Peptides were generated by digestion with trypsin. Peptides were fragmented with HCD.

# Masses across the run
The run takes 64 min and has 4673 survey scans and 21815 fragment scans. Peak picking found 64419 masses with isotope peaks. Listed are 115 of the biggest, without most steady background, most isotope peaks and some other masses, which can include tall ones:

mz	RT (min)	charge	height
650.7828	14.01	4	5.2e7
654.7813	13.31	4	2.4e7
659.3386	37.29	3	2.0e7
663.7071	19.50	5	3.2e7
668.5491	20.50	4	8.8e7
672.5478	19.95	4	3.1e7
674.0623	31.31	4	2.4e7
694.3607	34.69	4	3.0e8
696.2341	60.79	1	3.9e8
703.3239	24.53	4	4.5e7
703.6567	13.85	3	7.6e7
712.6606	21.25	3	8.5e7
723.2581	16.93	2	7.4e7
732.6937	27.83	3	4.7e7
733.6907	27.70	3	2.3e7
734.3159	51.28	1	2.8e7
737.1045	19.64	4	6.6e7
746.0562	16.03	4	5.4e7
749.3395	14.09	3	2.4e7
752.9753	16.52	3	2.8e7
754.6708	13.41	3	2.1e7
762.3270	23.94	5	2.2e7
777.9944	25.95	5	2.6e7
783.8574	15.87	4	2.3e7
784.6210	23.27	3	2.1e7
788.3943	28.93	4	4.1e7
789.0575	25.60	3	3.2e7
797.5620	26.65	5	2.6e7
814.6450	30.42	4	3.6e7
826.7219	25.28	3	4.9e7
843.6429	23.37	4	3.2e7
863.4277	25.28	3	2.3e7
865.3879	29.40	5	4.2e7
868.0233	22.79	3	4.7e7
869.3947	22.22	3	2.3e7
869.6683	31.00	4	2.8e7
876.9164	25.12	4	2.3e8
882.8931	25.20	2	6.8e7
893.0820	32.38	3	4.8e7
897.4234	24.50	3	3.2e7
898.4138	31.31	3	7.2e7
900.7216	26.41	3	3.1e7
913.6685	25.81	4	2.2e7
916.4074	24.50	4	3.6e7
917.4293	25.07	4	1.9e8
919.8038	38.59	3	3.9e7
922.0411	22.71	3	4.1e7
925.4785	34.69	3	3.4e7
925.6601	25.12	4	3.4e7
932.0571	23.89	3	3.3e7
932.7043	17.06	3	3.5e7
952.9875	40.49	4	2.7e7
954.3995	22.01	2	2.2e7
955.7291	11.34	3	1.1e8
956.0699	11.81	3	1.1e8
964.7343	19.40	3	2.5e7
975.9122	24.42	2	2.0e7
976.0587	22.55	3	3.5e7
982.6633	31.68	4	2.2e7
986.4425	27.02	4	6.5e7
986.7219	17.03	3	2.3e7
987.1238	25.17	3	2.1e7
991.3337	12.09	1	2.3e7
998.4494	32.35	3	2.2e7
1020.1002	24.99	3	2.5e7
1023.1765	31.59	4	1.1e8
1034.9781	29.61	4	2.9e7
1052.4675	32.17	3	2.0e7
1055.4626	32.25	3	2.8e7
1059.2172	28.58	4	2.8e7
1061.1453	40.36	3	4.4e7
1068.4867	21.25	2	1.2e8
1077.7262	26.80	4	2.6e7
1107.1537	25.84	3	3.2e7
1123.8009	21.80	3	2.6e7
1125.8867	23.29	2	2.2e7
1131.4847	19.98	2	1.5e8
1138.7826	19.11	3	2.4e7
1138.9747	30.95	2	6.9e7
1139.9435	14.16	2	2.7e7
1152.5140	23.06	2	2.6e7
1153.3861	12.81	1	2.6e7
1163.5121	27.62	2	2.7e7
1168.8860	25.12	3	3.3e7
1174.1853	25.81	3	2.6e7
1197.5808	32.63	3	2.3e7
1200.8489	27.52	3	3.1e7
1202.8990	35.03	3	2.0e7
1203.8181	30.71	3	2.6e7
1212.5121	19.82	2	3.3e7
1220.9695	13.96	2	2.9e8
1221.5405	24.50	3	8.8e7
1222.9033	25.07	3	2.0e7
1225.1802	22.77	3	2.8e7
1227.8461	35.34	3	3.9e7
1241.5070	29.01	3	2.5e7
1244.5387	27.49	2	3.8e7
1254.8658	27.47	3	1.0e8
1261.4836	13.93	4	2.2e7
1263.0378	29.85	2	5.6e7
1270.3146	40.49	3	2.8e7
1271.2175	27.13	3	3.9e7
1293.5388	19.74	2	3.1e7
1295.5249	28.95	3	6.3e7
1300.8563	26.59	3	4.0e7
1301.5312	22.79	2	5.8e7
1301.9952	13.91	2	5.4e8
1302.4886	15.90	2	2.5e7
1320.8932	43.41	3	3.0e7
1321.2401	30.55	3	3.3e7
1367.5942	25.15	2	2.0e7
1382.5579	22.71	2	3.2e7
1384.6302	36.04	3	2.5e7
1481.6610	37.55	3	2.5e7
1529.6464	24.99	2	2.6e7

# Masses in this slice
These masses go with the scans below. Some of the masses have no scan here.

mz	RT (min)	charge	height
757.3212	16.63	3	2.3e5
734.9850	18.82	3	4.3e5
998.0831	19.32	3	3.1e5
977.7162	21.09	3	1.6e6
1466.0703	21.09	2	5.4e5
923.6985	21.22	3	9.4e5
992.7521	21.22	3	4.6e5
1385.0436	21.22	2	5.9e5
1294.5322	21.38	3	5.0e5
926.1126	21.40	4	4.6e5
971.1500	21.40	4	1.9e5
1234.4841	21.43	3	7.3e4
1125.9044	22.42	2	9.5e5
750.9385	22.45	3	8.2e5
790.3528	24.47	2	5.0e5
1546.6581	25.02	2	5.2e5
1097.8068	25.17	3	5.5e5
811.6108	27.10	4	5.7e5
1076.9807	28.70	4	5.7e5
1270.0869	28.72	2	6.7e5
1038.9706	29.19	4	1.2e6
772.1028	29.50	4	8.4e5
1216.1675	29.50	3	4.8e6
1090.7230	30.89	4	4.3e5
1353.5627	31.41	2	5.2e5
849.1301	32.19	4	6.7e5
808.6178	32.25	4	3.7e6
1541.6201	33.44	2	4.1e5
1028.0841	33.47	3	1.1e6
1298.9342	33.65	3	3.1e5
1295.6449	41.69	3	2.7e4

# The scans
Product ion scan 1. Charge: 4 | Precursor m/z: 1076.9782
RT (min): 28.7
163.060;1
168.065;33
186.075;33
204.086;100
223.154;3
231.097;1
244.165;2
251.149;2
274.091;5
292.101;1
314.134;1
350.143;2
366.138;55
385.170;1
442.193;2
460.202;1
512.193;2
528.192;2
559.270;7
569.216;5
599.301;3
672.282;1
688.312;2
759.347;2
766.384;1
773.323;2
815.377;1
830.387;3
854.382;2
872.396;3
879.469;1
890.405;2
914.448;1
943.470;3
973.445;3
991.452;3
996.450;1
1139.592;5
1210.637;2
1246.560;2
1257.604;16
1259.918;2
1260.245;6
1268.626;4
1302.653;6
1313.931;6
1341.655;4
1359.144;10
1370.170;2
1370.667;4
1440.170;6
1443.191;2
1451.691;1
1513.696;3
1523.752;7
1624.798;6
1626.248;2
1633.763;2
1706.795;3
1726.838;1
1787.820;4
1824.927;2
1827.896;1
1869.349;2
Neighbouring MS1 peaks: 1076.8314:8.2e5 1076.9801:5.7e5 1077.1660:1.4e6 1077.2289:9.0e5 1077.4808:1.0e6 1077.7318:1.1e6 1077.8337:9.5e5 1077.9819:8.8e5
Peak assignments:
ion	m/z
y2 +PK	244.165
y5 +PEE	599.301
y7 +SE	815.377
y8 +V	914.448
b2 +HI	251.149
b6	766.384
b7 +I	879.469
a2	223.154
HexNAc-2H2O	168.065
HexNAc-H2O	186.075
HexNAc	204.086
HexHexNAc	366.138
HexHexNAcFuc	512.193
Hex2HexNAc	528.192
Y1^2+	1268.626
Y1+Fuc^2+	1341.655
Y2^2+	1370.170
Y2+Fuc^2+	1443.191
internal SEP	314.134
Y2^2+ iso1	1370.667
Peptide matches:
1) HIWSLEISNKPNVSEPEEPK with an N-glycan of about 1972 Da, composition not settled [highly likely, 90%]

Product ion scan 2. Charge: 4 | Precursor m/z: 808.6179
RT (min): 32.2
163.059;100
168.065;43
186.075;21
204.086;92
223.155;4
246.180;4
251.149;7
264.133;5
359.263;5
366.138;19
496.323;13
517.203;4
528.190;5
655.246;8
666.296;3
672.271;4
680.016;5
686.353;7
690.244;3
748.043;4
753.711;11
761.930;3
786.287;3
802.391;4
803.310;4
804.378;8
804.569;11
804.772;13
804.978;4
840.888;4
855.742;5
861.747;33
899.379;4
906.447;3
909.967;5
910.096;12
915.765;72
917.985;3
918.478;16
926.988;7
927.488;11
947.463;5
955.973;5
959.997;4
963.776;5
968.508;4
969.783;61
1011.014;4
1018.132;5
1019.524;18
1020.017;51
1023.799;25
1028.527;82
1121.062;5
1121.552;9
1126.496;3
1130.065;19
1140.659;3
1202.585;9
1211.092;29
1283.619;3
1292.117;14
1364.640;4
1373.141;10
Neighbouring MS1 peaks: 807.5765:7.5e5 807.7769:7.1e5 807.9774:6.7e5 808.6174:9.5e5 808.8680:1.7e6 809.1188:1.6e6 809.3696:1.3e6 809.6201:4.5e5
Peak assignments:
ion	m/z
y2 +VK	246.180
y3 +L	359.263
y4 +H	496.323
b5	672.271
b6 +M	803.310
b4-H2O	517.203
b5-NH3	655.246
b6-NH3	786.287
b9-NH3	1126.496
a2	264.133
HexNAc-2H2O	168.065
HexNAc-H2O	186.075
HexNAc	204.086
HexHexNAc	366.138
Hex2HexNAc	528.190
Y2^3+	753.711
Y4^3+	861.747
Y5^3+	915.765
Y0^2+	926.988
Y1^2+	1028.527
Y2^2+	1130.065
Y3^2+	1211.092
Y4^2+	1292.117
Y5^2+	1373.141
internal IH-CO	223.155
internal IH	251.149
Y0^2+ iso1	927.488
Peptide matches:
1) QYQDHMIN[Glycan:HexNAc2Hex6]LTIHLVK [highly likely, 90%]

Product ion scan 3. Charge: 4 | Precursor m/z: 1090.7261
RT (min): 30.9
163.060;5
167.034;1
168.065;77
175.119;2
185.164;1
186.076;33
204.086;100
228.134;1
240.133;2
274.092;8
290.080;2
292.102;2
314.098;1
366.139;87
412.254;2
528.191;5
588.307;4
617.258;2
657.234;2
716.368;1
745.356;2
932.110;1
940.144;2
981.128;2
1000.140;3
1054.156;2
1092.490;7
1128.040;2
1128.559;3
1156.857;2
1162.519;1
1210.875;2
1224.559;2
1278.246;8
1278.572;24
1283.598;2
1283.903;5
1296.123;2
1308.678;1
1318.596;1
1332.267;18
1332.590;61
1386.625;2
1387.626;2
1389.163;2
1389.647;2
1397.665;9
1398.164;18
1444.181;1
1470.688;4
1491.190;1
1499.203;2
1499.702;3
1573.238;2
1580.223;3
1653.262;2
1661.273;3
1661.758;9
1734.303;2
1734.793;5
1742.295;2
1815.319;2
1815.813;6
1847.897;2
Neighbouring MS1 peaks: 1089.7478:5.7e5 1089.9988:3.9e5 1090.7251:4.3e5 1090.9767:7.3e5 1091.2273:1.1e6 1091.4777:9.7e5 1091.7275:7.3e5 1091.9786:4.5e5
Peak assignments: -
Peptide matches: no reliable match

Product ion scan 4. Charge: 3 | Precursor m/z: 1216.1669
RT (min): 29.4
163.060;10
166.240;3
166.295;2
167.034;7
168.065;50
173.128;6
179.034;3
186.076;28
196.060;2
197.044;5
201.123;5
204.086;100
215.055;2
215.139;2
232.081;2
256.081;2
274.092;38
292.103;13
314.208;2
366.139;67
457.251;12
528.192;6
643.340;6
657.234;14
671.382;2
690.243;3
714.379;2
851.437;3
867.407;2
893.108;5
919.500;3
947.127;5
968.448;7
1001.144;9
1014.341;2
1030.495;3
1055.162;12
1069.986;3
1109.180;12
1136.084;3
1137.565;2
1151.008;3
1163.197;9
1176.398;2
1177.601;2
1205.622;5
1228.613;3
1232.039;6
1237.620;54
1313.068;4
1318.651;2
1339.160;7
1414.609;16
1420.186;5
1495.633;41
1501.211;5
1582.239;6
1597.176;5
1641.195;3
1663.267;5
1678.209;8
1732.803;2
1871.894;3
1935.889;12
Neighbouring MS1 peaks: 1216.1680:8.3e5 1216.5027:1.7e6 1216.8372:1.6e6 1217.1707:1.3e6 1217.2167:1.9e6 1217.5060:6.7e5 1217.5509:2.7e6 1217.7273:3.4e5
Peak assignments:
ion	m/z
y6	643.340
y7 +A	714.379
y8 +H	851.437
HexNAc-2H2O	168.065
HexNAc-H2O	186.076
HexNAc	204.086
NeuAc-H2O	274.092
NeuAc	292.103
HexHexNAc	366.139
Hex2HexNAc	528.192
HexHexNAcNeuAc	657.234
Y1^2+	968.448
Y2^2+	1069.986
Y3^2+	1151.008
Y4^2+	1232.039
Y5^2+	1313.068
Y0	1732.803
Y1	1935.889
Peptide matches:
1) SFM[Oxidation]VN[Glycan:HexNAc4Hex5NeuAc1]WTHAPGNVEK [highly likely, 90%]

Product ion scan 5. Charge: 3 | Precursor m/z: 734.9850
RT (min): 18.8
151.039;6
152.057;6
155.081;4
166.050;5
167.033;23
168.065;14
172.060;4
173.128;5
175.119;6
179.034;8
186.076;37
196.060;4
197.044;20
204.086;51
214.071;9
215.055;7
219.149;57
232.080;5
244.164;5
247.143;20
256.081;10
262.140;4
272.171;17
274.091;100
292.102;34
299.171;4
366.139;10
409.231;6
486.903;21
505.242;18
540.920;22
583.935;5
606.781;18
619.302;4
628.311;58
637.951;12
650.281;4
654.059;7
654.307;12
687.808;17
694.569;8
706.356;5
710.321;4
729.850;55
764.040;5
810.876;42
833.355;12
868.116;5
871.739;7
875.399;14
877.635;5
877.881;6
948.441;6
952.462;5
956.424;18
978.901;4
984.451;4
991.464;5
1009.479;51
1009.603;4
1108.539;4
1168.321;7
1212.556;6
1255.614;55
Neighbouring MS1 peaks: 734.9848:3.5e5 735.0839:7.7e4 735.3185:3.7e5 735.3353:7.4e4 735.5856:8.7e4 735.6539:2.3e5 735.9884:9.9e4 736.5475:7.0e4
Peak assignments:
ion	m/z
y1 +R	175.119
y2 +P	272.171
y3 +H	409.231
y9	952.462
y10 +G	1009.479
y10^2+	505.242
y11 +V	1108.539
b2 +FV	247.143
b10	984.451
y10-H2O	991.464
a2	219.149
HexNAc-2H2O	168.065
HexNAc-H2O	186.076
HexNAc	204.086
NeuAc-H2O	274.091
NeuAc	292.102
HexHexNAc	366.139
Y1^3+	486.903
Y0^2+	628.311
Y1^2+	729.850
Y0	1255.614
Peptide matches:
1) FVGGAENT[Glycan:O-HexNAc1Hex1NeuAc2]AHPR [highly likely, 90%]

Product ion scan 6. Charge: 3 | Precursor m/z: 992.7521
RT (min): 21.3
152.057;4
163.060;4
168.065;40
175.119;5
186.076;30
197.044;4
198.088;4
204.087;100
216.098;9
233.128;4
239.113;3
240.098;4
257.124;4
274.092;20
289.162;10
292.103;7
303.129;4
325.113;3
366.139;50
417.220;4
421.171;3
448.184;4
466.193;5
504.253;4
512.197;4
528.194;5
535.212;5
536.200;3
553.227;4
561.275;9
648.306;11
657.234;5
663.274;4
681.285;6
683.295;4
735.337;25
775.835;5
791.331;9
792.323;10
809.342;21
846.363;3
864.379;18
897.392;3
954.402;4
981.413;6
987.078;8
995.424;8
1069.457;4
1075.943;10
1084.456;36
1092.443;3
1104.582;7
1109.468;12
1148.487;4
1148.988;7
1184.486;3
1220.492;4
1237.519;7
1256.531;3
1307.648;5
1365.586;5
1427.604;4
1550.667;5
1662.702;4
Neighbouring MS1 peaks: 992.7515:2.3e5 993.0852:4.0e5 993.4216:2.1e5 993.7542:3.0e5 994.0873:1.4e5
Peak assignments:
ion	m/z
y1 +R	175.119
y3 +GG	289.162
y4 +Q	417.220
y5 +S	504.253
y6 +G	561.275
y7 +S	648.306
y8 +S	735.337
y9 +E	864.379
y10 +M	995.424
y11 +N	1109.468
y12 +Q	1237.519
y13 +Q	1365.586
y13^2+	683.295
y15 +GQ	1550.667
y15^2+	775.835
y18^2+ +N[Deamidated]NQ	954.402
y20^2+ +PY	1084.456
y21^2+ +Q	1148.487
b2 +QS	216.098
b3 +S	303.129
b4 +Y	466.193
b5 +S	553.227
b6 +Q	681.285
b7 +Q	809.342
b9 +PY	1069.457
b10 +N[Deamidated]	1184.486
y9-H2O	846.363
y11-NH3	1092.443
y12-NH3	1220.492
y20-NH3^2+	1075.943
b2-H2O	198.088
b4-H2O	448.184
b5-H2O	535.212
b5-NH3	536.200
b6-H2O	663.274
b7-H2O	791.331
b7-NH3	792.323
p-NH3^3+	987.078
internal QQ	257.124
y21^2+ iso1	1148.988
Peptide matches:
1) QSSYSQQPYN[Deamidated]NQGQQQNMESSGSQGGR [highly likely, 85%]
2) QSSYSQQPYNN[Deamidated]QGQQQNMESSGSQGGR [less likely, 10%]

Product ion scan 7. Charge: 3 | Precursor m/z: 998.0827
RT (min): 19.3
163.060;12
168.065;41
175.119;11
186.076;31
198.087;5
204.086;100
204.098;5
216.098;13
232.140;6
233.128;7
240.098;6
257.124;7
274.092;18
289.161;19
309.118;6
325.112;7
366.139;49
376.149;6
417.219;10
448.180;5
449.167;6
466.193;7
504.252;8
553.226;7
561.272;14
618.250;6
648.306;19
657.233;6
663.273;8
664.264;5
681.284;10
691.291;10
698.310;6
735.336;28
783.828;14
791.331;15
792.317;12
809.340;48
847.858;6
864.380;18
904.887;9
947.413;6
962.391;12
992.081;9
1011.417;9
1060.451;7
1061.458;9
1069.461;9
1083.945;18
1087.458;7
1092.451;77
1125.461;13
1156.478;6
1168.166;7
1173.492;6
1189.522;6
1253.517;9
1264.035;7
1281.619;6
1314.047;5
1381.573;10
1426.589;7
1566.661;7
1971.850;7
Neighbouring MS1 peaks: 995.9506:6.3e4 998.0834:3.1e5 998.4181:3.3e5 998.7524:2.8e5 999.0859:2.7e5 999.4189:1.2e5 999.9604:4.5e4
Compared with scan 6, the neutral mass is about 15.99 Da heavier. Recurring here: that scan's y1, y3, y4, y5, y6, y7, y8 and y9. Shifted by that mass, divided by the ion's charge: that scan's y10 to 1011.417, y11 to 1125.461, y12 to 1253.517, y13 to 1381.573, y13^2+ to 691.291.
Peak assignments:
ion	m/z
y1 +R	175.119
y2 +G	232.140
y3 +G	289.161
y4 +Q	417.219
y5 +S	504.252
y6 +G	561.272
y7 +S	648.306
y8 +S	735.336
y9 +E	864.380
y10 +M[Oxidation]	1011.417
y11 +N	1125.461
y12 +Q	1253.517
y13 +Q	1381.573
y13^2+	691.291
y15 +GQ	1566.661
y15^2+	783.828
y16^2+ +Q	847.858
y17^2+ +N	904.887
y18^2+ +N[Deamidated]	962.391
y20^2+ +PY	1092.451
y21^2+ +Q	1156.478
y23^2+ +SQ	1264.035
b2 +QS	216.098
b4 +SY	466.193
b5 +S	553.226
b6 +Q	681.284
b7 +Q	809.340
b9 +PY	1069.461
b12 +N[Deamidated]NQ	1426.589
y10-CH4SO	947.413
y11-CH4SO	1061.458
y12-CH4SO	1189.522
y12-H2O^2+	618.250
y20-CH4SO^2+	1060.451
y20-NH3^2+	1083.945
b2-H2O	198.087
b4-H2O	448.180
b4-NH3	449.167
b6-H2O	663.273
b6-NH3	664.264
b7-H2O	791.331
b7-NH3	792.317
p-H2O^3+	992.081
internal QQ	257.124
internal PYN[Deamidated]	376.149
Peptide matches:
1) QSSYSQQPYN[Deamidated]NQGQQQNM[Oxidation]ESSGSQGGR [about even, 60%]
2) QSSYSQQPYNN[Deamidated]QGQQQNM[Oxidation]ESSGSQGGR [less likely, 35%]

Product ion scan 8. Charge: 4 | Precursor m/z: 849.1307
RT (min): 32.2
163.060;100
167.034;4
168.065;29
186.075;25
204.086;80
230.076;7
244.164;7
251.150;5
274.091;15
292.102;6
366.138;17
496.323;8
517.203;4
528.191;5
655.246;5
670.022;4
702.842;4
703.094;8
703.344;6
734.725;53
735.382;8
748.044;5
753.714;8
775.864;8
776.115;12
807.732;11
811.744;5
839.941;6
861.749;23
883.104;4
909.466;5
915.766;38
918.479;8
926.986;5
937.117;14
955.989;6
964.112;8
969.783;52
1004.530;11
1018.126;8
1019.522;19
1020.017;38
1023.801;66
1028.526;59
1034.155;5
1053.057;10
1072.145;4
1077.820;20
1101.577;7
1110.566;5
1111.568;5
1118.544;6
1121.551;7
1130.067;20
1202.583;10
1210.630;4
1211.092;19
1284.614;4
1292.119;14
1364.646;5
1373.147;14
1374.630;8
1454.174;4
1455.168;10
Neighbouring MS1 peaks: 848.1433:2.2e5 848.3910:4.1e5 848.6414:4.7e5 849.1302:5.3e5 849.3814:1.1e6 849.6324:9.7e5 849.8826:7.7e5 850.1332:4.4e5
Peak assignments: -
Peptide matches: none found

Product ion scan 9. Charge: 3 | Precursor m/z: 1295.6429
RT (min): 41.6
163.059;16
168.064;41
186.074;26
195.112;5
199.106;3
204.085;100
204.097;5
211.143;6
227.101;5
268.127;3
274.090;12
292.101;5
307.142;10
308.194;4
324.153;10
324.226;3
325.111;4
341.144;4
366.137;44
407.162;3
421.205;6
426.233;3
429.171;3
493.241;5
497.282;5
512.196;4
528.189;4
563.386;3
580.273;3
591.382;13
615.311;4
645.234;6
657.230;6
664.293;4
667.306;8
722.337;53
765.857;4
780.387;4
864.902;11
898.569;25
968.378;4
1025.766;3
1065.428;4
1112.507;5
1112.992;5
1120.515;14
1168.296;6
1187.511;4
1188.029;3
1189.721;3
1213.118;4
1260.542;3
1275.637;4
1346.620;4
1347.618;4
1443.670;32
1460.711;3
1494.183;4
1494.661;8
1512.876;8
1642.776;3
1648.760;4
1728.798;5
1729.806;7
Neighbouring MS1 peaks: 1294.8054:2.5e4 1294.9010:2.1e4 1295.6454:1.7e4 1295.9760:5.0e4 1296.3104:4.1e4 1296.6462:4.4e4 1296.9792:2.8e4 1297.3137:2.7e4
Peak assignments:
ion	m/z
y2 +C[Carbamidomethyl]K	307.142
y4 +SV	493.241
y5 +S	580.273
y6 +S	667.306
y7 +L	780.387
y10 +PQD	1120.515
y12 +PE	1346.620
y13 +P	1443.670
y13^2+	722.337
y14^2+ +S	765.857
y16 +PT	1728.798
y16^2+	864.902
b6	591.382
b9 +PPL	898.569
b12 +PPP	1189.721
b15 +PPE	1512.876
a6	563.386
internal LPP	308.194
internal PPE	324.153
internal PLL	324.226
internal PQD	341.144
internal PPPE	421.205
internal PPPPPE	615.311
internal PESSED	645.234
internal PPEPQD	664.293
y12 iso1	1347.618
y16 iso1	1729.806
Peptide matches:
1) APVPLLPPLPPPPPEPESSEDPTSPPEPQDLSSSVC[Carbamidomethyl]K [highly likely, 90%]

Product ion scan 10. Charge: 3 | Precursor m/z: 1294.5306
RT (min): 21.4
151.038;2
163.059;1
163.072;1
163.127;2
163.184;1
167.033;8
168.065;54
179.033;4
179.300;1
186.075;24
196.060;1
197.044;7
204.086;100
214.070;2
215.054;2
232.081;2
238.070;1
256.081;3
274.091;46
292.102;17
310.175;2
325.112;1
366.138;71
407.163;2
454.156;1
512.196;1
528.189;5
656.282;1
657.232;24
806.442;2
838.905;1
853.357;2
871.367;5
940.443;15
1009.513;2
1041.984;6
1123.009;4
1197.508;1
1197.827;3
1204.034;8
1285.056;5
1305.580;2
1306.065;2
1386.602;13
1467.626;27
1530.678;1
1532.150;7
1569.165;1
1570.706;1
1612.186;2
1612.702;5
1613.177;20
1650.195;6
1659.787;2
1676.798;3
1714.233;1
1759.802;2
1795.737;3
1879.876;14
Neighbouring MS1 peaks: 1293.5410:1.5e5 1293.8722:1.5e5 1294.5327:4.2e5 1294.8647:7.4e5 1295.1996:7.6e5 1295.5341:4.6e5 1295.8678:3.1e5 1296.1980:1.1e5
Peak assignments:
ion	m/z
y2 +YK	310.175
y7	806.442
b6	656.282
b8 +SQ	871.367
b14	1530.678
b8-H2O	853.357
HexNAc-2H2O	168.065
HexNAc-H2O	186.075
HexNAc	204.086
NeuAc-H2O	274.091
NeuAc	292.102
HexHexNAc	366.138
Hex2HexNAc	528.189
HexHexNAcNeuAc	657.232
Y0^2+	838.905
Y1^2+	940.443
Y2^2+	1041.984
Y3^2+	1123.009
Y4^2+	1204.034
Y5^2+	1285.056
Y0	1676.798
Y1	1879.876
Peptide matches:
1) VTAC[Carbamidomethyl]HSSQPNATLYK, glycosylated (about 2205 Da of glycan, composition uncertain) [highly likely, 90%]

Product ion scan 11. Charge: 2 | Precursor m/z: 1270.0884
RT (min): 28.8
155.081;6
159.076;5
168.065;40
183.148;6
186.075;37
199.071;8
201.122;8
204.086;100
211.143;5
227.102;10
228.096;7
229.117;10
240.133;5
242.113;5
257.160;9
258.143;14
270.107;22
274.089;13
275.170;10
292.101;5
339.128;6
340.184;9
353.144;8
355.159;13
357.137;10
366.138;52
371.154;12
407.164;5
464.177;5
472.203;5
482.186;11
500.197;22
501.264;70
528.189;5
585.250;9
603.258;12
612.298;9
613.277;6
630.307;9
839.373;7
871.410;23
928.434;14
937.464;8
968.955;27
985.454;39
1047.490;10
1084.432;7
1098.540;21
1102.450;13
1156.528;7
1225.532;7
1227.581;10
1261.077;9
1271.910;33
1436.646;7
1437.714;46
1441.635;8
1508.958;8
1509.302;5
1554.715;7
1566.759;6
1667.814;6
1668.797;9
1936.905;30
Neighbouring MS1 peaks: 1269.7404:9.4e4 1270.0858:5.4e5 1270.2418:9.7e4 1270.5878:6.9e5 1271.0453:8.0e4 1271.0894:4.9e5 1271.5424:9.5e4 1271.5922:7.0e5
Peak assignments:
ion	m/z
y2 +QK	275.170
y4 +PE	501.264
y5 +E	630.307
y8 +P[Oxidation]GA	871.410
y9 +G	928.434
y10 +G	985.454
y11 +L	1098.540
y12 +E	1227.581
y14 +PL	1437.714
y15 +E	1566.759
y16 +T	1667.814
y19 +PGD	1936.905
y19^2+	968.955
b2 +VE	229.117
b6	603.258
b11	1102.450
b14 +PLE	1441.635
b15 +L	1554.715
y2-H2O	257.160
y2-NH3	258.143
y5-H2O	612.298
y5-NH3	613.277
b6-H2O	585.250
b11-H2O	1084.432
a2	201.122
p-H2O^2+	1261.077
internal PG	155.081
internal TG	159.076
internal PL-CO	183.148
internal PL	211.143
internal EP	227.102
internal GGP[Oxidation]	228.096
internal P[Oxidation]GA	242.113
internal PGD	270.107
internal EPL	340.184
internal PEQ	355.159
internal GSEP	371.154
internal PGDTE	500.197
Peptide matches:
1) VETGSEPGDTEPLELGGP[Oxidation]GAEPEQK [more likely than not, 70%]

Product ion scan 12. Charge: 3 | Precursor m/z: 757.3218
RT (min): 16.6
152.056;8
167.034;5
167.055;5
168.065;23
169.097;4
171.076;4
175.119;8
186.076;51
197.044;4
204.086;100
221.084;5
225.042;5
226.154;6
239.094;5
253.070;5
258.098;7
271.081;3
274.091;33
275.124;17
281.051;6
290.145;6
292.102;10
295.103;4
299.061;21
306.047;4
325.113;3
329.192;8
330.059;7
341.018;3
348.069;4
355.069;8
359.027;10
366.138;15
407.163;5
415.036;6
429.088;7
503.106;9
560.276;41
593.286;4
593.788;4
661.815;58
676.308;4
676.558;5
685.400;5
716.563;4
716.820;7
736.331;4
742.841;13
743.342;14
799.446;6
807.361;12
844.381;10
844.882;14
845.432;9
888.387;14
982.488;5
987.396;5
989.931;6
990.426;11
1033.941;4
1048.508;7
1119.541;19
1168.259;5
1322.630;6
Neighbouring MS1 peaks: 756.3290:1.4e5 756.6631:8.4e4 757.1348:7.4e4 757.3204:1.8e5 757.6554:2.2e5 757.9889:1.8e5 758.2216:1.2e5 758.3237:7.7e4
Peak assignments:
ion	m/z
y1 +R	175.119
y3 +PG	329.192
y7	685.400
y8 +C[Carbamidomethyl]	845.432
y9 +H	982.488
b2 +HH	275.124
a3	407.163
HexNAc-2H2O	168.065
HexNAc-H2O	186.076
HexNAc	204.086
NeuAc-H2O	274.091
NeuAc	292.102
HexHexNAc	366.138
Y0^2+	560.276
Y1^2+	661.815
Y0	1119.541
Y1	1322.630
Peptide matches:
1) HHC[Carbamidomethyl]AAIT[Glycan:O-HexNAc2Hex1NeuAc2]PGR [highly likely, 90%]

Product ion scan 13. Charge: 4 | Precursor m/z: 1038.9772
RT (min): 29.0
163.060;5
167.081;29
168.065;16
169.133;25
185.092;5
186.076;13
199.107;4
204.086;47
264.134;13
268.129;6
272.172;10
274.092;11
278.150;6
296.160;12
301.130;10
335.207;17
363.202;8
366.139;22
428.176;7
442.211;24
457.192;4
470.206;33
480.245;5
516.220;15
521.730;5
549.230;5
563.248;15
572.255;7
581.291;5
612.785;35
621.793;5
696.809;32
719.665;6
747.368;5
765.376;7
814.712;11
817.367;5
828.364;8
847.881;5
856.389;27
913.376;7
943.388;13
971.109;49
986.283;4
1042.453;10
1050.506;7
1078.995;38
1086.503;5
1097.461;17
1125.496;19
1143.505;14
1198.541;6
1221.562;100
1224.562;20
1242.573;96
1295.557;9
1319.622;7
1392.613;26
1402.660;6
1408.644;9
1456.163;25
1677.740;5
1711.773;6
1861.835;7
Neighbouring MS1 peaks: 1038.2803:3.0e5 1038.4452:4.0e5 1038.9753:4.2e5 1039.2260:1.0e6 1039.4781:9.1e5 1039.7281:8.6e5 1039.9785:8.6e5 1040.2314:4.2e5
Peak assignments:
ion	m/z
y2 +PR	272.172
y7	913.376
y7^2+	457.192
y9 +PS	1097.461
y9^2+	549.230
y11 +PT	1295.557
y12 +P	1392.613
y12^2+	696.809
y15 +PST	1677.740
y17 +PS	1861.835
y20^2+ +PPT	1078.995
y20^3+	719.665
y23^2+ +PST	1221.562
y23^3+	814.712
y25^2+ +PV	1319.622
y27^2+ +P[Oxidation]C[Carbamidomethyl]	1456.163
y27^3+	971.109
b2 +HY	301.130
b4 +TN	516.220
b7 +PSQ	828.364
b8 +D	943.388
b9 +V	1042.453
b9^2+	521.730
b10 +T	1143.505
b10^2+	572.255
b11 +V	1242.573
b11^2+	621.793
b15	1711.773
b15^2+	856.389
b10-H2O	1125.496
b10-H2O^2+	563.248
b11-H2O	1224.562
b11-H2O^2+	612.785
b15-NH3^2+	847.881
internal PS-H2O	167.081
internal PS	185.092
internal TP	199.107
internal TPP-H2O	278.150
internal TPP	296.160
internal PSQD	428.176
internal VP[Oxidation]C[Carbamidomethyl]P	470.206
internal PSTPP	480.245
internal PSTPPT	581.291
Peptide matches:
1) HYTNPSQDVTVP[Oxidation]C[Carbamidomethyl]PVPSTPPTPSPSTPPTPSPSC[Carbamidomethyl]C[Carbamidomethyl]HPR [less likely, 35%]
2) HYTNPSQDVTVPC[Carbamidomethyl]P[Oxidation]VPSTPPTPSPSTPPTPSPSC[Carbamidomethyl]C[Carbamidomethyl]HPR [less likely, 5%]

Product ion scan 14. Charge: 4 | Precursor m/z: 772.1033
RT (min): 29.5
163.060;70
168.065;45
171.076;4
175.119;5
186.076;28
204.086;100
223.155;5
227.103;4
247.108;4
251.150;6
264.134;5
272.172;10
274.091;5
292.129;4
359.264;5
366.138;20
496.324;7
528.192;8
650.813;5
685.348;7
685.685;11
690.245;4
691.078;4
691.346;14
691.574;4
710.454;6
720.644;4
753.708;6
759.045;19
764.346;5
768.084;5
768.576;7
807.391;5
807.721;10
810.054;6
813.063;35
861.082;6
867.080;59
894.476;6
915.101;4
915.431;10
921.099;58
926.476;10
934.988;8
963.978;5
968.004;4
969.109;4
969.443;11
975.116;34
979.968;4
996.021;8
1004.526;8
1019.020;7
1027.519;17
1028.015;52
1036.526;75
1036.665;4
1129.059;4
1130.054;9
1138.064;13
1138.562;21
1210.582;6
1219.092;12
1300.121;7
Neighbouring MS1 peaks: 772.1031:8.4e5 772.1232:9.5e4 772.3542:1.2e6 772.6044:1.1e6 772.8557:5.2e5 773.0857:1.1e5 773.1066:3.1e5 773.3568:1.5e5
Peak assignments:
ion	m/z
y3 +LVK	359.264
y4 +H	496.324
y6 +TI	710.454
b2 +QY	292.129
a2	264.134
HexNAc-2H2O	168.065
HexNAc-H2O	186.076
HexNAc	204.086
HexHexNAc	366.138
Hex2HexNAc	528.192
Y5^4+	691.078
Y1^3+	691.346
Y2^3+	759.045
Y3^3+	813.063
Y4^3+	867.080
Y5^3+	921.099
Y0^2+	934.988
Y1^2+	1036.526
Y2^2+	1138.064
Y3^2+	1219.092
Y4^2+	1300.121
internal IH-CO	223.155
internal IH	251.150
Y2^2+ iso1	1138.562
Peptide matches:
1) QYQDHM[Oxidation]IN[Glycan:HexNAc2Hex5]LTIHLVK [highly likely, 90%]

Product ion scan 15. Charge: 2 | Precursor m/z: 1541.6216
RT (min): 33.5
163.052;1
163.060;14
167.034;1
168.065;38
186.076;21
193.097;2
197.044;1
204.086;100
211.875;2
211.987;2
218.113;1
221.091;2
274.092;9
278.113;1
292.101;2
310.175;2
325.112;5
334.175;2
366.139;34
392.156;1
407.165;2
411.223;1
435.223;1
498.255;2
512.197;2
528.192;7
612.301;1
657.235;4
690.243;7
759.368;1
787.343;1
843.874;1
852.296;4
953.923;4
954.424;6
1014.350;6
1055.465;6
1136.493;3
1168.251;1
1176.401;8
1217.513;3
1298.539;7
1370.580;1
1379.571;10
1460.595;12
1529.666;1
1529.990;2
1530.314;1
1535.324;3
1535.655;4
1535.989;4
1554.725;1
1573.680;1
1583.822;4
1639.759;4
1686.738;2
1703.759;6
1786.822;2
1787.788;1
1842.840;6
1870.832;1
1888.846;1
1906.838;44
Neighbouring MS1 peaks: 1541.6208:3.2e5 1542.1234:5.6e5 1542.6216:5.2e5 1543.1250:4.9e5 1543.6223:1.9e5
Peak assignments:
ion	m/z
y2 +YK	310.175
y3 +T	411.223
y4 +S	498.255
y5 +N	612.301
y6 +F	759.368
y11	1370.580
b2 +GY	221.091
b3 +L	334.175
b4 +T	435.223
a2	193.097
HexNAc-2H2O	168.065
HexNAc-H2O	186.076
HexNAc	204.086
HexHexNAc	366.139
Hex2HexNAc	528.192
Y1^2+	953.923
Y2^2+	1055.465
Y3^2+	1136.493
Y4^2+	1217.513
Y5^2+	1298.539
Y0	1703.759
Y1	1906.838
Y1^2+ iso1	954.424
Peptide matches:
1) GYLTSFEM[Oxidation]FNSTYK, glycosylated (about 1378 Da of glycan, composition uncertain) [highly likely, 90%]

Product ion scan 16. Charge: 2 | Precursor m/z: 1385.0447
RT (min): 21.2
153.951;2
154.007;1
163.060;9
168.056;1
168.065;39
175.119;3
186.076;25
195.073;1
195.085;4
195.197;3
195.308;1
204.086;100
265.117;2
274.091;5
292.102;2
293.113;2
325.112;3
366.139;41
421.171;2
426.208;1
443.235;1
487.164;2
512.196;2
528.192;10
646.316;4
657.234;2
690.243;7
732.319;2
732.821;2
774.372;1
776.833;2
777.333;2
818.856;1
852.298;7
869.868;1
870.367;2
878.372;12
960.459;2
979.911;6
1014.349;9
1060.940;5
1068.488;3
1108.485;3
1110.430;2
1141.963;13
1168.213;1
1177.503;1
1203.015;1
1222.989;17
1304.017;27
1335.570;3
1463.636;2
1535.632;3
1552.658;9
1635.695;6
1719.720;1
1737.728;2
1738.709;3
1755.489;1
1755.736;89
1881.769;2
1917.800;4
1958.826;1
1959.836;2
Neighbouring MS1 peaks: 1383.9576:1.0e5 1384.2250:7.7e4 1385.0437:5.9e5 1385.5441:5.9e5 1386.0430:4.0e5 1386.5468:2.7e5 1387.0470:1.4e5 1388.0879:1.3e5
Peak assignments:
ion	m/z
y1 +R	175.119
y4 +GPN	443.235
b2 +YE	293.113
b3 +Q	421.171
b9	1110.430
y4-NH3	426.208
a2	265.117
HexNAc-2H2O	168.065
HexNAc-H2O	186.076
HexNAc	204.086
HexHexNAc	366.139
Hex2HexNAc	528.192
Y0^2+	776.833
Y1^2+	878.372
Y2^2+	979.911
Y3^2+	1060.940
Y4^2+	1141.963
Y5^2+	1222.989
Y0	1552.658
Y1	1755.736
Y2	1958.826
Y0^2+ iso1	777.333
Y2 iso1	1959.836
Peptide matches:
1) YEQGTGC[Carbamidomethyl]WQGPNR, glycosylated (about 1216 Da of glycan, composition uncertain) [highly likely, 90%]

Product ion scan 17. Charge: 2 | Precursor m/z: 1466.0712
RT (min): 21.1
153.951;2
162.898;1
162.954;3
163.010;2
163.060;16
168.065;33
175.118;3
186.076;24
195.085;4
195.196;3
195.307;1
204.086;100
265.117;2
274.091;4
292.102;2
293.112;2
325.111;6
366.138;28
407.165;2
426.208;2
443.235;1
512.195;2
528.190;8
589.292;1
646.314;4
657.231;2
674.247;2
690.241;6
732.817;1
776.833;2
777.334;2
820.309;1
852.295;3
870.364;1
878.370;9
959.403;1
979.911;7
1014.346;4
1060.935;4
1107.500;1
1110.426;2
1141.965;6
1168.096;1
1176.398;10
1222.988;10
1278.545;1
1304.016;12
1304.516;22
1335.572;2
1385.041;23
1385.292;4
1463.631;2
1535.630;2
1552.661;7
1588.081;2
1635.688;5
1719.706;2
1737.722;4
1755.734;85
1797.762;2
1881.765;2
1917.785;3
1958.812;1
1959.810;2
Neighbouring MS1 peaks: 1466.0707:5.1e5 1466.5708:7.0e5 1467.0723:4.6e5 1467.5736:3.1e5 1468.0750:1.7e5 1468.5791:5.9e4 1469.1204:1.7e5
Peak assignments:
ion	m/z
y1 +R	175.118
y4 +GPN	443.235
b2 +YE	293.112
b9	1110.426
y4-NH3	426.208
a2	265.117
HexNAc-2H2O	168.065
HexNAc-H2O	186.076
HexNAc	204.086
HexHexNAc	366.138
Hex2HexNAc	528.190
Y0^2+	776.833
Y1^2+	878.370
Y2^2+	979.911
Y3^2+	1060.935
Y4^2+	1141.965
Y5^2+	1222.988
Y0	1552.661
Y1	1755.734
Y2	1958.812
Y0^2+ iso1	777.334
Y2 iso1	1959.810
Peptide matches:
1) YEQGTGC[Carbamidomethyl]WQGPNR, glycosylated (about 1378 Da of glycan, composition uncertain) [highly likely, 90%]

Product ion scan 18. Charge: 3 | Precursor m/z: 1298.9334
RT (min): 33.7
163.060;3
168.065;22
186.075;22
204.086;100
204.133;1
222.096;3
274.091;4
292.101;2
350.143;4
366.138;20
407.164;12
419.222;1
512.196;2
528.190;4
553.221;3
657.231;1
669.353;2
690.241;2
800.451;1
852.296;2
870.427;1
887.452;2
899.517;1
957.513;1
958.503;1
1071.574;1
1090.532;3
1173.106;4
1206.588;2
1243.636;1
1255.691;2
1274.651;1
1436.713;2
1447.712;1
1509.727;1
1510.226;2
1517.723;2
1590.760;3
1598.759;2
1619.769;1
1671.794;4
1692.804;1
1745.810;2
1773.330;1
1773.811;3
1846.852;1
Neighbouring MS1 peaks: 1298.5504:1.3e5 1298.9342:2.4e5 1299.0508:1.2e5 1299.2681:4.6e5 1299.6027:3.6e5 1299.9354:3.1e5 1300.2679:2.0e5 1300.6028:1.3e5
Peak assignments:
ion	m/z
y2 +GK	204.133
y4 +SQ	419.222
y9	887.452
y10 +A	958.503
y13 +GDL	1243.636
b8	800.451
b9 +V	899.517
b11 +GD	1071.574
b13 +LA	1255.691
y9-NH3	870.427
b7-H2O	669.353
HexNAc-2H2O	168.065
HexNAc-H2O	186.075
HexNAc	204.086
HexHexNAc	366.138
HexHexNAcFuc	512.196
Hex2HexNAc	528.190
Y1^2+	1173.106
Y2^2+	1274.651
Y4^2+	1436.713
Y5^2+	1517.723
Peptide matches:
1) SLTQGSLIVGDLAPVNGTSQGK with an N-glycan of about 1753 Da, composition not settled [highly likely, 90%]

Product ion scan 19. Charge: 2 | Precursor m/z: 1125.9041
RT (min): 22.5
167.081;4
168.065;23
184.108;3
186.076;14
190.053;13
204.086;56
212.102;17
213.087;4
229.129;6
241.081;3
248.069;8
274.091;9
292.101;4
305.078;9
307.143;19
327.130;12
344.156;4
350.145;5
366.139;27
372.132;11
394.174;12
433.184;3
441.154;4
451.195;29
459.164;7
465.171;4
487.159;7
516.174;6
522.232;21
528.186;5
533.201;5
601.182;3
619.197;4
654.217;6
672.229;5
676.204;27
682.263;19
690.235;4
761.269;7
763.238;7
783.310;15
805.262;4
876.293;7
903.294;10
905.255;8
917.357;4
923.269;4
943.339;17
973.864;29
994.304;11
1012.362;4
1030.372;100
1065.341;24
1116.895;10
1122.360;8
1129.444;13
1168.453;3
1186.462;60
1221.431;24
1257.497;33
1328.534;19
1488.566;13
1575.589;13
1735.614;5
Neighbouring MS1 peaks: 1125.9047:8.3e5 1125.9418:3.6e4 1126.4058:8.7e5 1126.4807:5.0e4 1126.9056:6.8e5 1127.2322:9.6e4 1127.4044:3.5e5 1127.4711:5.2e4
Peak assignments:
ion	m/z
y2 +C[Carbamidomethyl]K	307.143
y3 +S	394.174
y4 +G	451.195
y5 +A	522.232
y6 +C[Carbamidomethyl]	682.263
y7 +T	783.310
y8 +C[Carbamidomethyl]	943.339
y9 +S	1030.372
y10 +V	1129.444
y11 +G	1186.462
y12 +A	1257.497
y13 +A	1328.534
y14 +C[Carbamidomethyl]	1488.566
y15 +S	1575.589
y16 +C[Carbamidomethyl]	1735.614
y18^2+ +PN	973.864
b1 +[Acetyl]-M[Oxidation]	190.053
b2 +D	305.078
b4 +PN	516.174
b5 +C[Carbamidomethyl]	676.204
b6 +S	763.238
b7 +C[Carbamidomethyl]	923.269
b8 +A	994.304
b9 +A	1065.341
b10 +G	1122.360
b11 +V	1221.431
y4-H2O	433.184
y9-H2O	1012.362
y11-H2O	1168.453
b2-CH4SO	241.081
b7-H2O	905.255
p-H2O^2+	1116.895
internal PN-CO	184.108
internal PN	212.102
internal DP	213.087
internal C[Carbamidomethyl]S	248.069
internal DPN	327.130
internal PNC[Carbamidomethyl]	372.132
internal PNC[Carbamidomethyl]S	459.164
internal DPNC[Carbamidomethyl]	487.159
internal PNC[Carbamidomethyl]SC[Carbamidomethyl]	619.197
internal PNC[Carbamidomethyl]SC[Carbamidomethyl]A	690.235
Peptide matches:
1) [Acetyl]-M[Oxidation]DPNC[Carbamidomethyl]SC[Carbamidomethyl]AAGVSC[Carbamidomethyl]TC[Carbamidomethyl]AGSC[Carbamidomethyl]K [almost certain, 99%]

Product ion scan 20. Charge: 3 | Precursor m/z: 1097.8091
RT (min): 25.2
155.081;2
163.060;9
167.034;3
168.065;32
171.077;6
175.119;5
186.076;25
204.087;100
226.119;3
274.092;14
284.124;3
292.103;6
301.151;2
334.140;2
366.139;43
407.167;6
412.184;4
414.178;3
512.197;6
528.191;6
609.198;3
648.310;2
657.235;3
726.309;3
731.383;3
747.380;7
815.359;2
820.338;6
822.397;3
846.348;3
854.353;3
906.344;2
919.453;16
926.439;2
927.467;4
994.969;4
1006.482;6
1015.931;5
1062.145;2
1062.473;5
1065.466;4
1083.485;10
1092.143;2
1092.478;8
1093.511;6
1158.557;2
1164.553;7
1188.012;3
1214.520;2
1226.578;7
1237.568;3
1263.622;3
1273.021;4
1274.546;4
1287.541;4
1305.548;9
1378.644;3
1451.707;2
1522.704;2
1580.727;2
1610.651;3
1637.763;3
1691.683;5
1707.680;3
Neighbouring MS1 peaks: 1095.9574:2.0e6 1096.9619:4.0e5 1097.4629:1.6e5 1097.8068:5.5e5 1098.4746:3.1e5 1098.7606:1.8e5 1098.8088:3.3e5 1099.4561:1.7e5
Peak assignments:
ion	m/z
y1 +R	175.119
y10	1083.485
y15	1691.683
y15^2+	846.348
y24^2+	1273.021
b2 +GP[Oxidation]	171.077
b3 +P[Oxidation]	284.124
b7	648.310
b8 +V	747.380
b12	1158.557
b24-H2O^2+	1188.012
p-NH3^3+	1092.143
p-NH3^3+ iso1	1092.478
Peptide matches:
1) GP[Oxidation]P[Oxidation]GHLGVP[Oxidation]GP[Oxidation]QGP[Oxidation]SGQP[Oxidation]GYC[Carbamidomethyl]DPSSC[Carbamidomethyl]SAYGVR [less likely, 35%]

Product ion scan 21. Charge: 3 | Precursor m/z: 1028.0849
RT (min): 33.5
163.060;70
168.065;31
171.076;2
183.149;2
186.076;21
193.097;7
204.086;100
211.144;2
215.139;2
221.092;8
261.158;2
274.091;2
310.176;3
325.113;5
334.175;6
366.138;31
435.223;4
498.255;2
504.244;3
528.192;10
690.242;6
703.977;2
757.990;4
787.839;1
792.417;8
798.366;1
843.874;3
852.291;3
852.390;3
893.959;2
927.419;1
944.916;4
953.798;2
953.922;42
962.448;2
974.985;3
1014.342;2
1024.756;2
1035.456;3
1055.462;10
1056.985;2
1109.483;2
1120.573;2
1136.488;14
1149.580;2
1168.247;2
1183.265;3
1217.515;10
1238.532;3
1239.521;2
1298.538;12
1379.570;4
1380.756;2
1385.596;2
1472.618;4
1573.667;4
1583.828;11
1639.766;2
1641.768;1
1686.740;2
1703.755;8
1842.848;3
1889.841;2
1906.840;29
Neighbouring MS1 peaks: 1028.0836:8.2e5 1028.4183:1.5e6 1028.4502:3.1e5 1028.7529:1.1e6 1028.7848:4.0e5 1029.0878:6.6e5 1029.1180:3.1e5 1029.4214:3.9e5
Peak assignments:
ion	m/z
y2 +YK	310.176
y4 +ST	498.255
b2 +GY	221.092
b3 +L	334.175
b4 +T	435.223
b7 +SFE	798.366
b5-H2O	504.244
a2	193.097
HexNAc-2H2O	168.065
HexNAc-H2O	186.076
HexNAc	204.086
HexHexNAc	366.138
Hex2HexNAc	528.192
Y2^3+	703.977
Y3^3+	757.990
Y0^2+	852.390
Y1^2+	953.922
Y2^2+	1055.462
Y3^2+	1136.488
Y4^2+	1217.515
Y5^2+	1298.538
Y0	1703.755
Y1	1906.840
internal LT	215.139
Peptide matches:
1) GYLTSFEM[Oxidation]FN[Glycan:HexNAc2Hex6]STYK [highly likely, 90%]

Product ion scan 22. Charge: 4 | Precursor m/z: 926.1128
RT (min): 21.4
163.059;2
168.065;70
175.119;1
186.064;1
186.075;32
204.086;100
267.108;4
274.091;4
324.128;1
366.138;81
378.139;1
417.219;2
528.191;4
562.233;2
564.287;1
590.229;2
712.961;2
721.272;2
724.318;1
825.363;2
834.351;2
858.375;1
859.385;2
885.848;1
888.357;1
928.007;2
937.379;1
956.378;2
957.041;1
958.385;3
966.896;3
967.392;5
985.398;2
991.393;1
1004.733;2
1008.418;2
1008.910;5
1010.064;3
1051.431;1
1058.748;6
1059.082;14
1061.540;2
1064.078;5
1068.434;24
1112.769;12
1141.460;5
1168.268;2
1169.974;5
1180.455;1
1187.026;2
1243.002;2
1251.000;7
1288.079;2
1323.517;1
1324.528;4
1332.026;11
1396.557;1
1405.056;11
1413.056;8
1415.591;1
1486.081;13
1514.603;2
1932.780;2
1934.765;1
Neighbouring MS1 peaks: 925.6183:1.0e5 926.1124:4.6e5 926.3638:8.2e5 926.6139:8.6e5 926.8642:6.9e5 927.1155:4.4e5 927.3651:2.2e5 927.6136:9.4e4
Peak assignments:
ion	m/z
y1 +R	175.119
y4 +GQG	417.219
y5 +F	564.287
y6 +C[Carbamidomethyl]	724.318
y7 +T	825.363
y8 +C[Carbamidomethyl]	985.398
b2 +HE	267.108
b5 +EGH	590.229
b6 +M	721.272
b7 +L	834.351
y8-H2O	967.392
b3-H2O	378.139
a5	562.233
HexNAc-2H2O	168.065
HexNAc-H2O	186.075
HexNAc	204.086
HexHexNAc	366.138
Hex2HexNAc	528.191
Y4^3+	888.357
Y0^2+	966.896
Y1^2+	1068.434
Y1+Fuc^2+	1141.460
Y2^2+	1169.974
Y2+Fuc^2+	1243.002
Y3^2+	1251.000
Y4^2+	1332.026
Y5^2+	1413.056
Y0	1932.780
internal EGH	324.128
Peptide matches:
1) HEEGHMLN[Glycan:HexNAc4Hex5Fuc1]C[Carbamidomethyl]TC[Carbamidomethyl]FGQGR [highly likely, 90%]

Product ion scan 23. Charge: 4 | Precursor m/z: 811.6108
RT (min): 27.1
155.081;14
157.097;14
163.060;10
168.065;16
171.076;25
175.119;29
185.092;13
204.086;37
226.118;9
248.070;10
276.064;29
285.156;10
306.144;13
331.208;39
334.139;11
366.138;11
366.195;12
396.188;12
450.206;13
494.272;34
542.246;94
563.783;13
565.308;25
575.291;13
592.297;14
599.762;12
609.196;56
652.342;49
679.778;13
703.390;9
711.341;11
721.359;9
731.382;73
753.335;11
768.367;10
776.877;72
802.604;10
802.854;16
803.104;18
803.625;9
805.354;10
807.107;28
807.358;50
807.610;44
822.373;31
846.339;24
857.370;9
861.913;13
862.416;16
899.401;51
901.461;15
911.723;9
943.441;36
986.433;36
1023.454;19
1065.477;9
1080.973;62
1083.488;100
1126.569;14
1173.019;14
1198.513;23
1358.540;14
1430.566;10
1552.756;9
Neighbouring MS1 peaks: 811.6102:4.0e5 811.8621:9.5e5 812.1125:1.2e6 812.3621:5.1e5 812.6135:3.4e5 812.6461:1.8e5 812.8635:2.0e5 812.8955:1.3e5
Peak assignments:
ion	m/z
y1 +R	175.119
y3 +GV	331.208
y4 +Y	494.272
y5 +A	565.308
y6 +S	652.342
y8 +SC[Carbamidomethyl]	899.401
y8^2+	450.206
y9 +S	986.433
y10 +P	1083.488
y10^2+	542.246
y11 +D	1198.513
y11^2+	599.762
y12 +C[Carbamidomethyl]	1358.540
y12^2+	679.778
y15^2+ +P[Oxidation]GY	846.339
b2 +GP	155.081
b6	575.291
b8 +GV	731.382
b8^2+	366.195
b10 +P[Oxidation]G	901.461
b12 +PQ	1126.569
b12^2+	563.783
b13^2+ +G	592.297
b17	1552.756
b17^2+	776.877
b19^2+ +P[Oxidation]G	861.913
b20^2+ +Y	943.441
b21^2+ +C[Carbamidomethyl]	1023.454
b22^2+ +D	1080.973
b24^2+ +PS	1173.019
y10-H2O	1065.477
b17-NH3^2+	768.367
a8	703.390
p-H2O^4+	807.107
p-NH3^4+	807.358
internal GV	157.097
internal P[Oxidation]G	171.076
internal PS	185.092
internal PQ	226.118
internal SC[Carbamidomethyl]	248.070
internal C[Carbamidomethyl]D	276.064
internal P[Oxidation]GY	334.139
internal P[Oxidation]GPQ	396.188
internal P[Oxidation]GYC[Carbamidomethyl]D	609.196
p-NH3^4+ iso1	807.610
b19^2+ iso1	862.416
Peptide matches:
1) GPP[Oxidation]GHLGVP[Oxidation]GPQGPSGQP[Oxidation]GYC[Carbamidomethyl]DPSSC[Carbamidomethyl]SAYGVR [more likely than not, 70%]

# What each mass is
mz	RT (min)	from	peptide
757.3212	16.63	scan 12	HHC[Carbamidomethyl]AAIT[Glycan:O-HexNAc2Hex1NeuAc2]PGR
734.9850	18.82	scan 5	FVGGAENT[Glycan:O-HexNAc1Hex1NeuAc2]AHPR
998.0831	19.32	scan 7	QSSYSQQPYN[Deamidated]NQGQQQNM[Oxidation]ESSGSQGGR (site uncertain)
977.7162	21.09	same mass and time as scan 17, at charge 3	YEQGTGC[Carbamidomethyl]WQGPNR plus an N-glycan near 1378 Da; its composition is open
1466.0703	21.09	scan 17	YEQGTGC[Carbamidomethyl]WQGPNR carrying about 1378 Da of N-glycan of unsettled composition
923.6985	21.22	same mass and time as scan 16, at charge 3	YEQGTGC[Carbamidomethyl]WQGPNR carrying about 1216 Da of N-glycan of unsettled composition
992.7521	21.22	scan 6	QSSYSQQPYN[Deamidated]NQGQQQNMESSGSQGGR (site uncertain)
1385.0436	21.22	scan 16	YEQGTGC[Carbamidomethyl]WQGPNR with an N-glycan of about 1216 Da, composition not settled
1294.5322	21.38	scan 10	VTAC[Carbamidomethyl]HSSQPNATLYK plus an N-glycan near 2205 Da; its composition is open
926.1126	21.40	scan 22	HEEGHMLN[Glycan:HexNAc4Hex5Fuc1]C[Carbamidomethyl]TC[Carbamidomethyl]FGQGR
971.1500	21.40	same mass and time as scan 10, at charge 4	VTAC[Carbamidomethyl]HSSQPNATLYK carrying about 2205 Da of N-glycan of unsettled composition
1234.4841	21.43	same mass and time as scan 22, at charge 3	HEEGHMLN[Glycan:HexNAc4Hex5Fuc1]C[Carbamidomethyl]TC[Carbamidomethyl]FGQGR
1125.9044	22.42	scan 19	[Acetyl]-M[Oxidation]DPNC[Carbamidomethyl]SC[Carbamidomethyl]AAGVSC[Carbamidomethyl]TC[Carbamidomethyl]AGSC[Carbamidomethyl]K
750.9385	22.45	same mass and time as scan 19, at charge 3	[Acetyl]-M[Oxidation]DPNC[Carbamidomethyl]SC[Carbamidomethyl]AAGVSC[Carbamidomethyl]TC[Carbamidomethyl]AGSC[Carbamidomethyl]K
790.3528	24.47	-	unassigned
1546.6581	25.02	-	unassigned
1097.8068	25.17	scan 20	GP[Oxidation]P[Oxidation]GHLGVP[Oxidation]GP[Oxidation]QGP[Oxidation]SGQP[Oxidation]GYC[Carbamidomethyl]DPSSC[Carbamidomethyl]SAYGVR (only a guess)
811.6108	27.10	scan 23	GPP[Oxidation]GHLGVP[Oxidation]GPQGPSGQP[Oxidation]GYC[Carbamidomethyl]DPSSC[Carbamidomethyl]SAYGVR (uncertain)
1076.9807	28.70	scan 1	HIWSLEISNKPNVSEPEEPK, glycosylated (about 1972 Da of glycan, composition uncertain)
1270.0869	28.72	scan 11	VETGSEPGDTEPLELGGP[Oxidation]GAEPEQK (uncertain)
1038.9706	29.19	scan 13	HYTNPSQDVTVP[Oxidation]C[Carbamidomethyl]PVPSTPPTPSPSTPPTPSPSC[Carbamidomethyl]C[Carbamidomethyl]HPR (only a guess)
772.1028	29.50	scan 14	QYQDHM[Oxidation]IN[Glycan:HexNAc2Hex5]LTIHLVK
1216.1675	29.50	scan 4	SFM[Oxidation]VN[Glycan:HexNAc4Hex5NeuAc1]WTHAPGNVEK
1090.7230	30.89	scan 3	unassigned
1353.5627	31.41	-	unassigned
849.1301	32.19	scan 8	unassigned
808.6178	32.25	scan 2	QYQDHMIN[Glycan:HexNAc2Hex6]LTIHLVK
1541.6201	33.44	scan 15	GYLTSFEM[Oxidation]FNSTYK carrying about 1378 Da of N-glycan of unsettled composition
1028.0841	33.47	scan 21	GYLTSFEM[Oxidation]FN[Glycan:HexNAc2Hex6]STYK
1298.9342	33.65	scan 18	SLTQGSLIVGDLAPVNGTSQGK carrying about 1753 Da of N-glycan of unsettled composition
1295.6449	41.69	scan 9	APVPLLPPLPPPPPEPESSEDPTSPPEPQDLSSSVC[Carbamidomethyl]K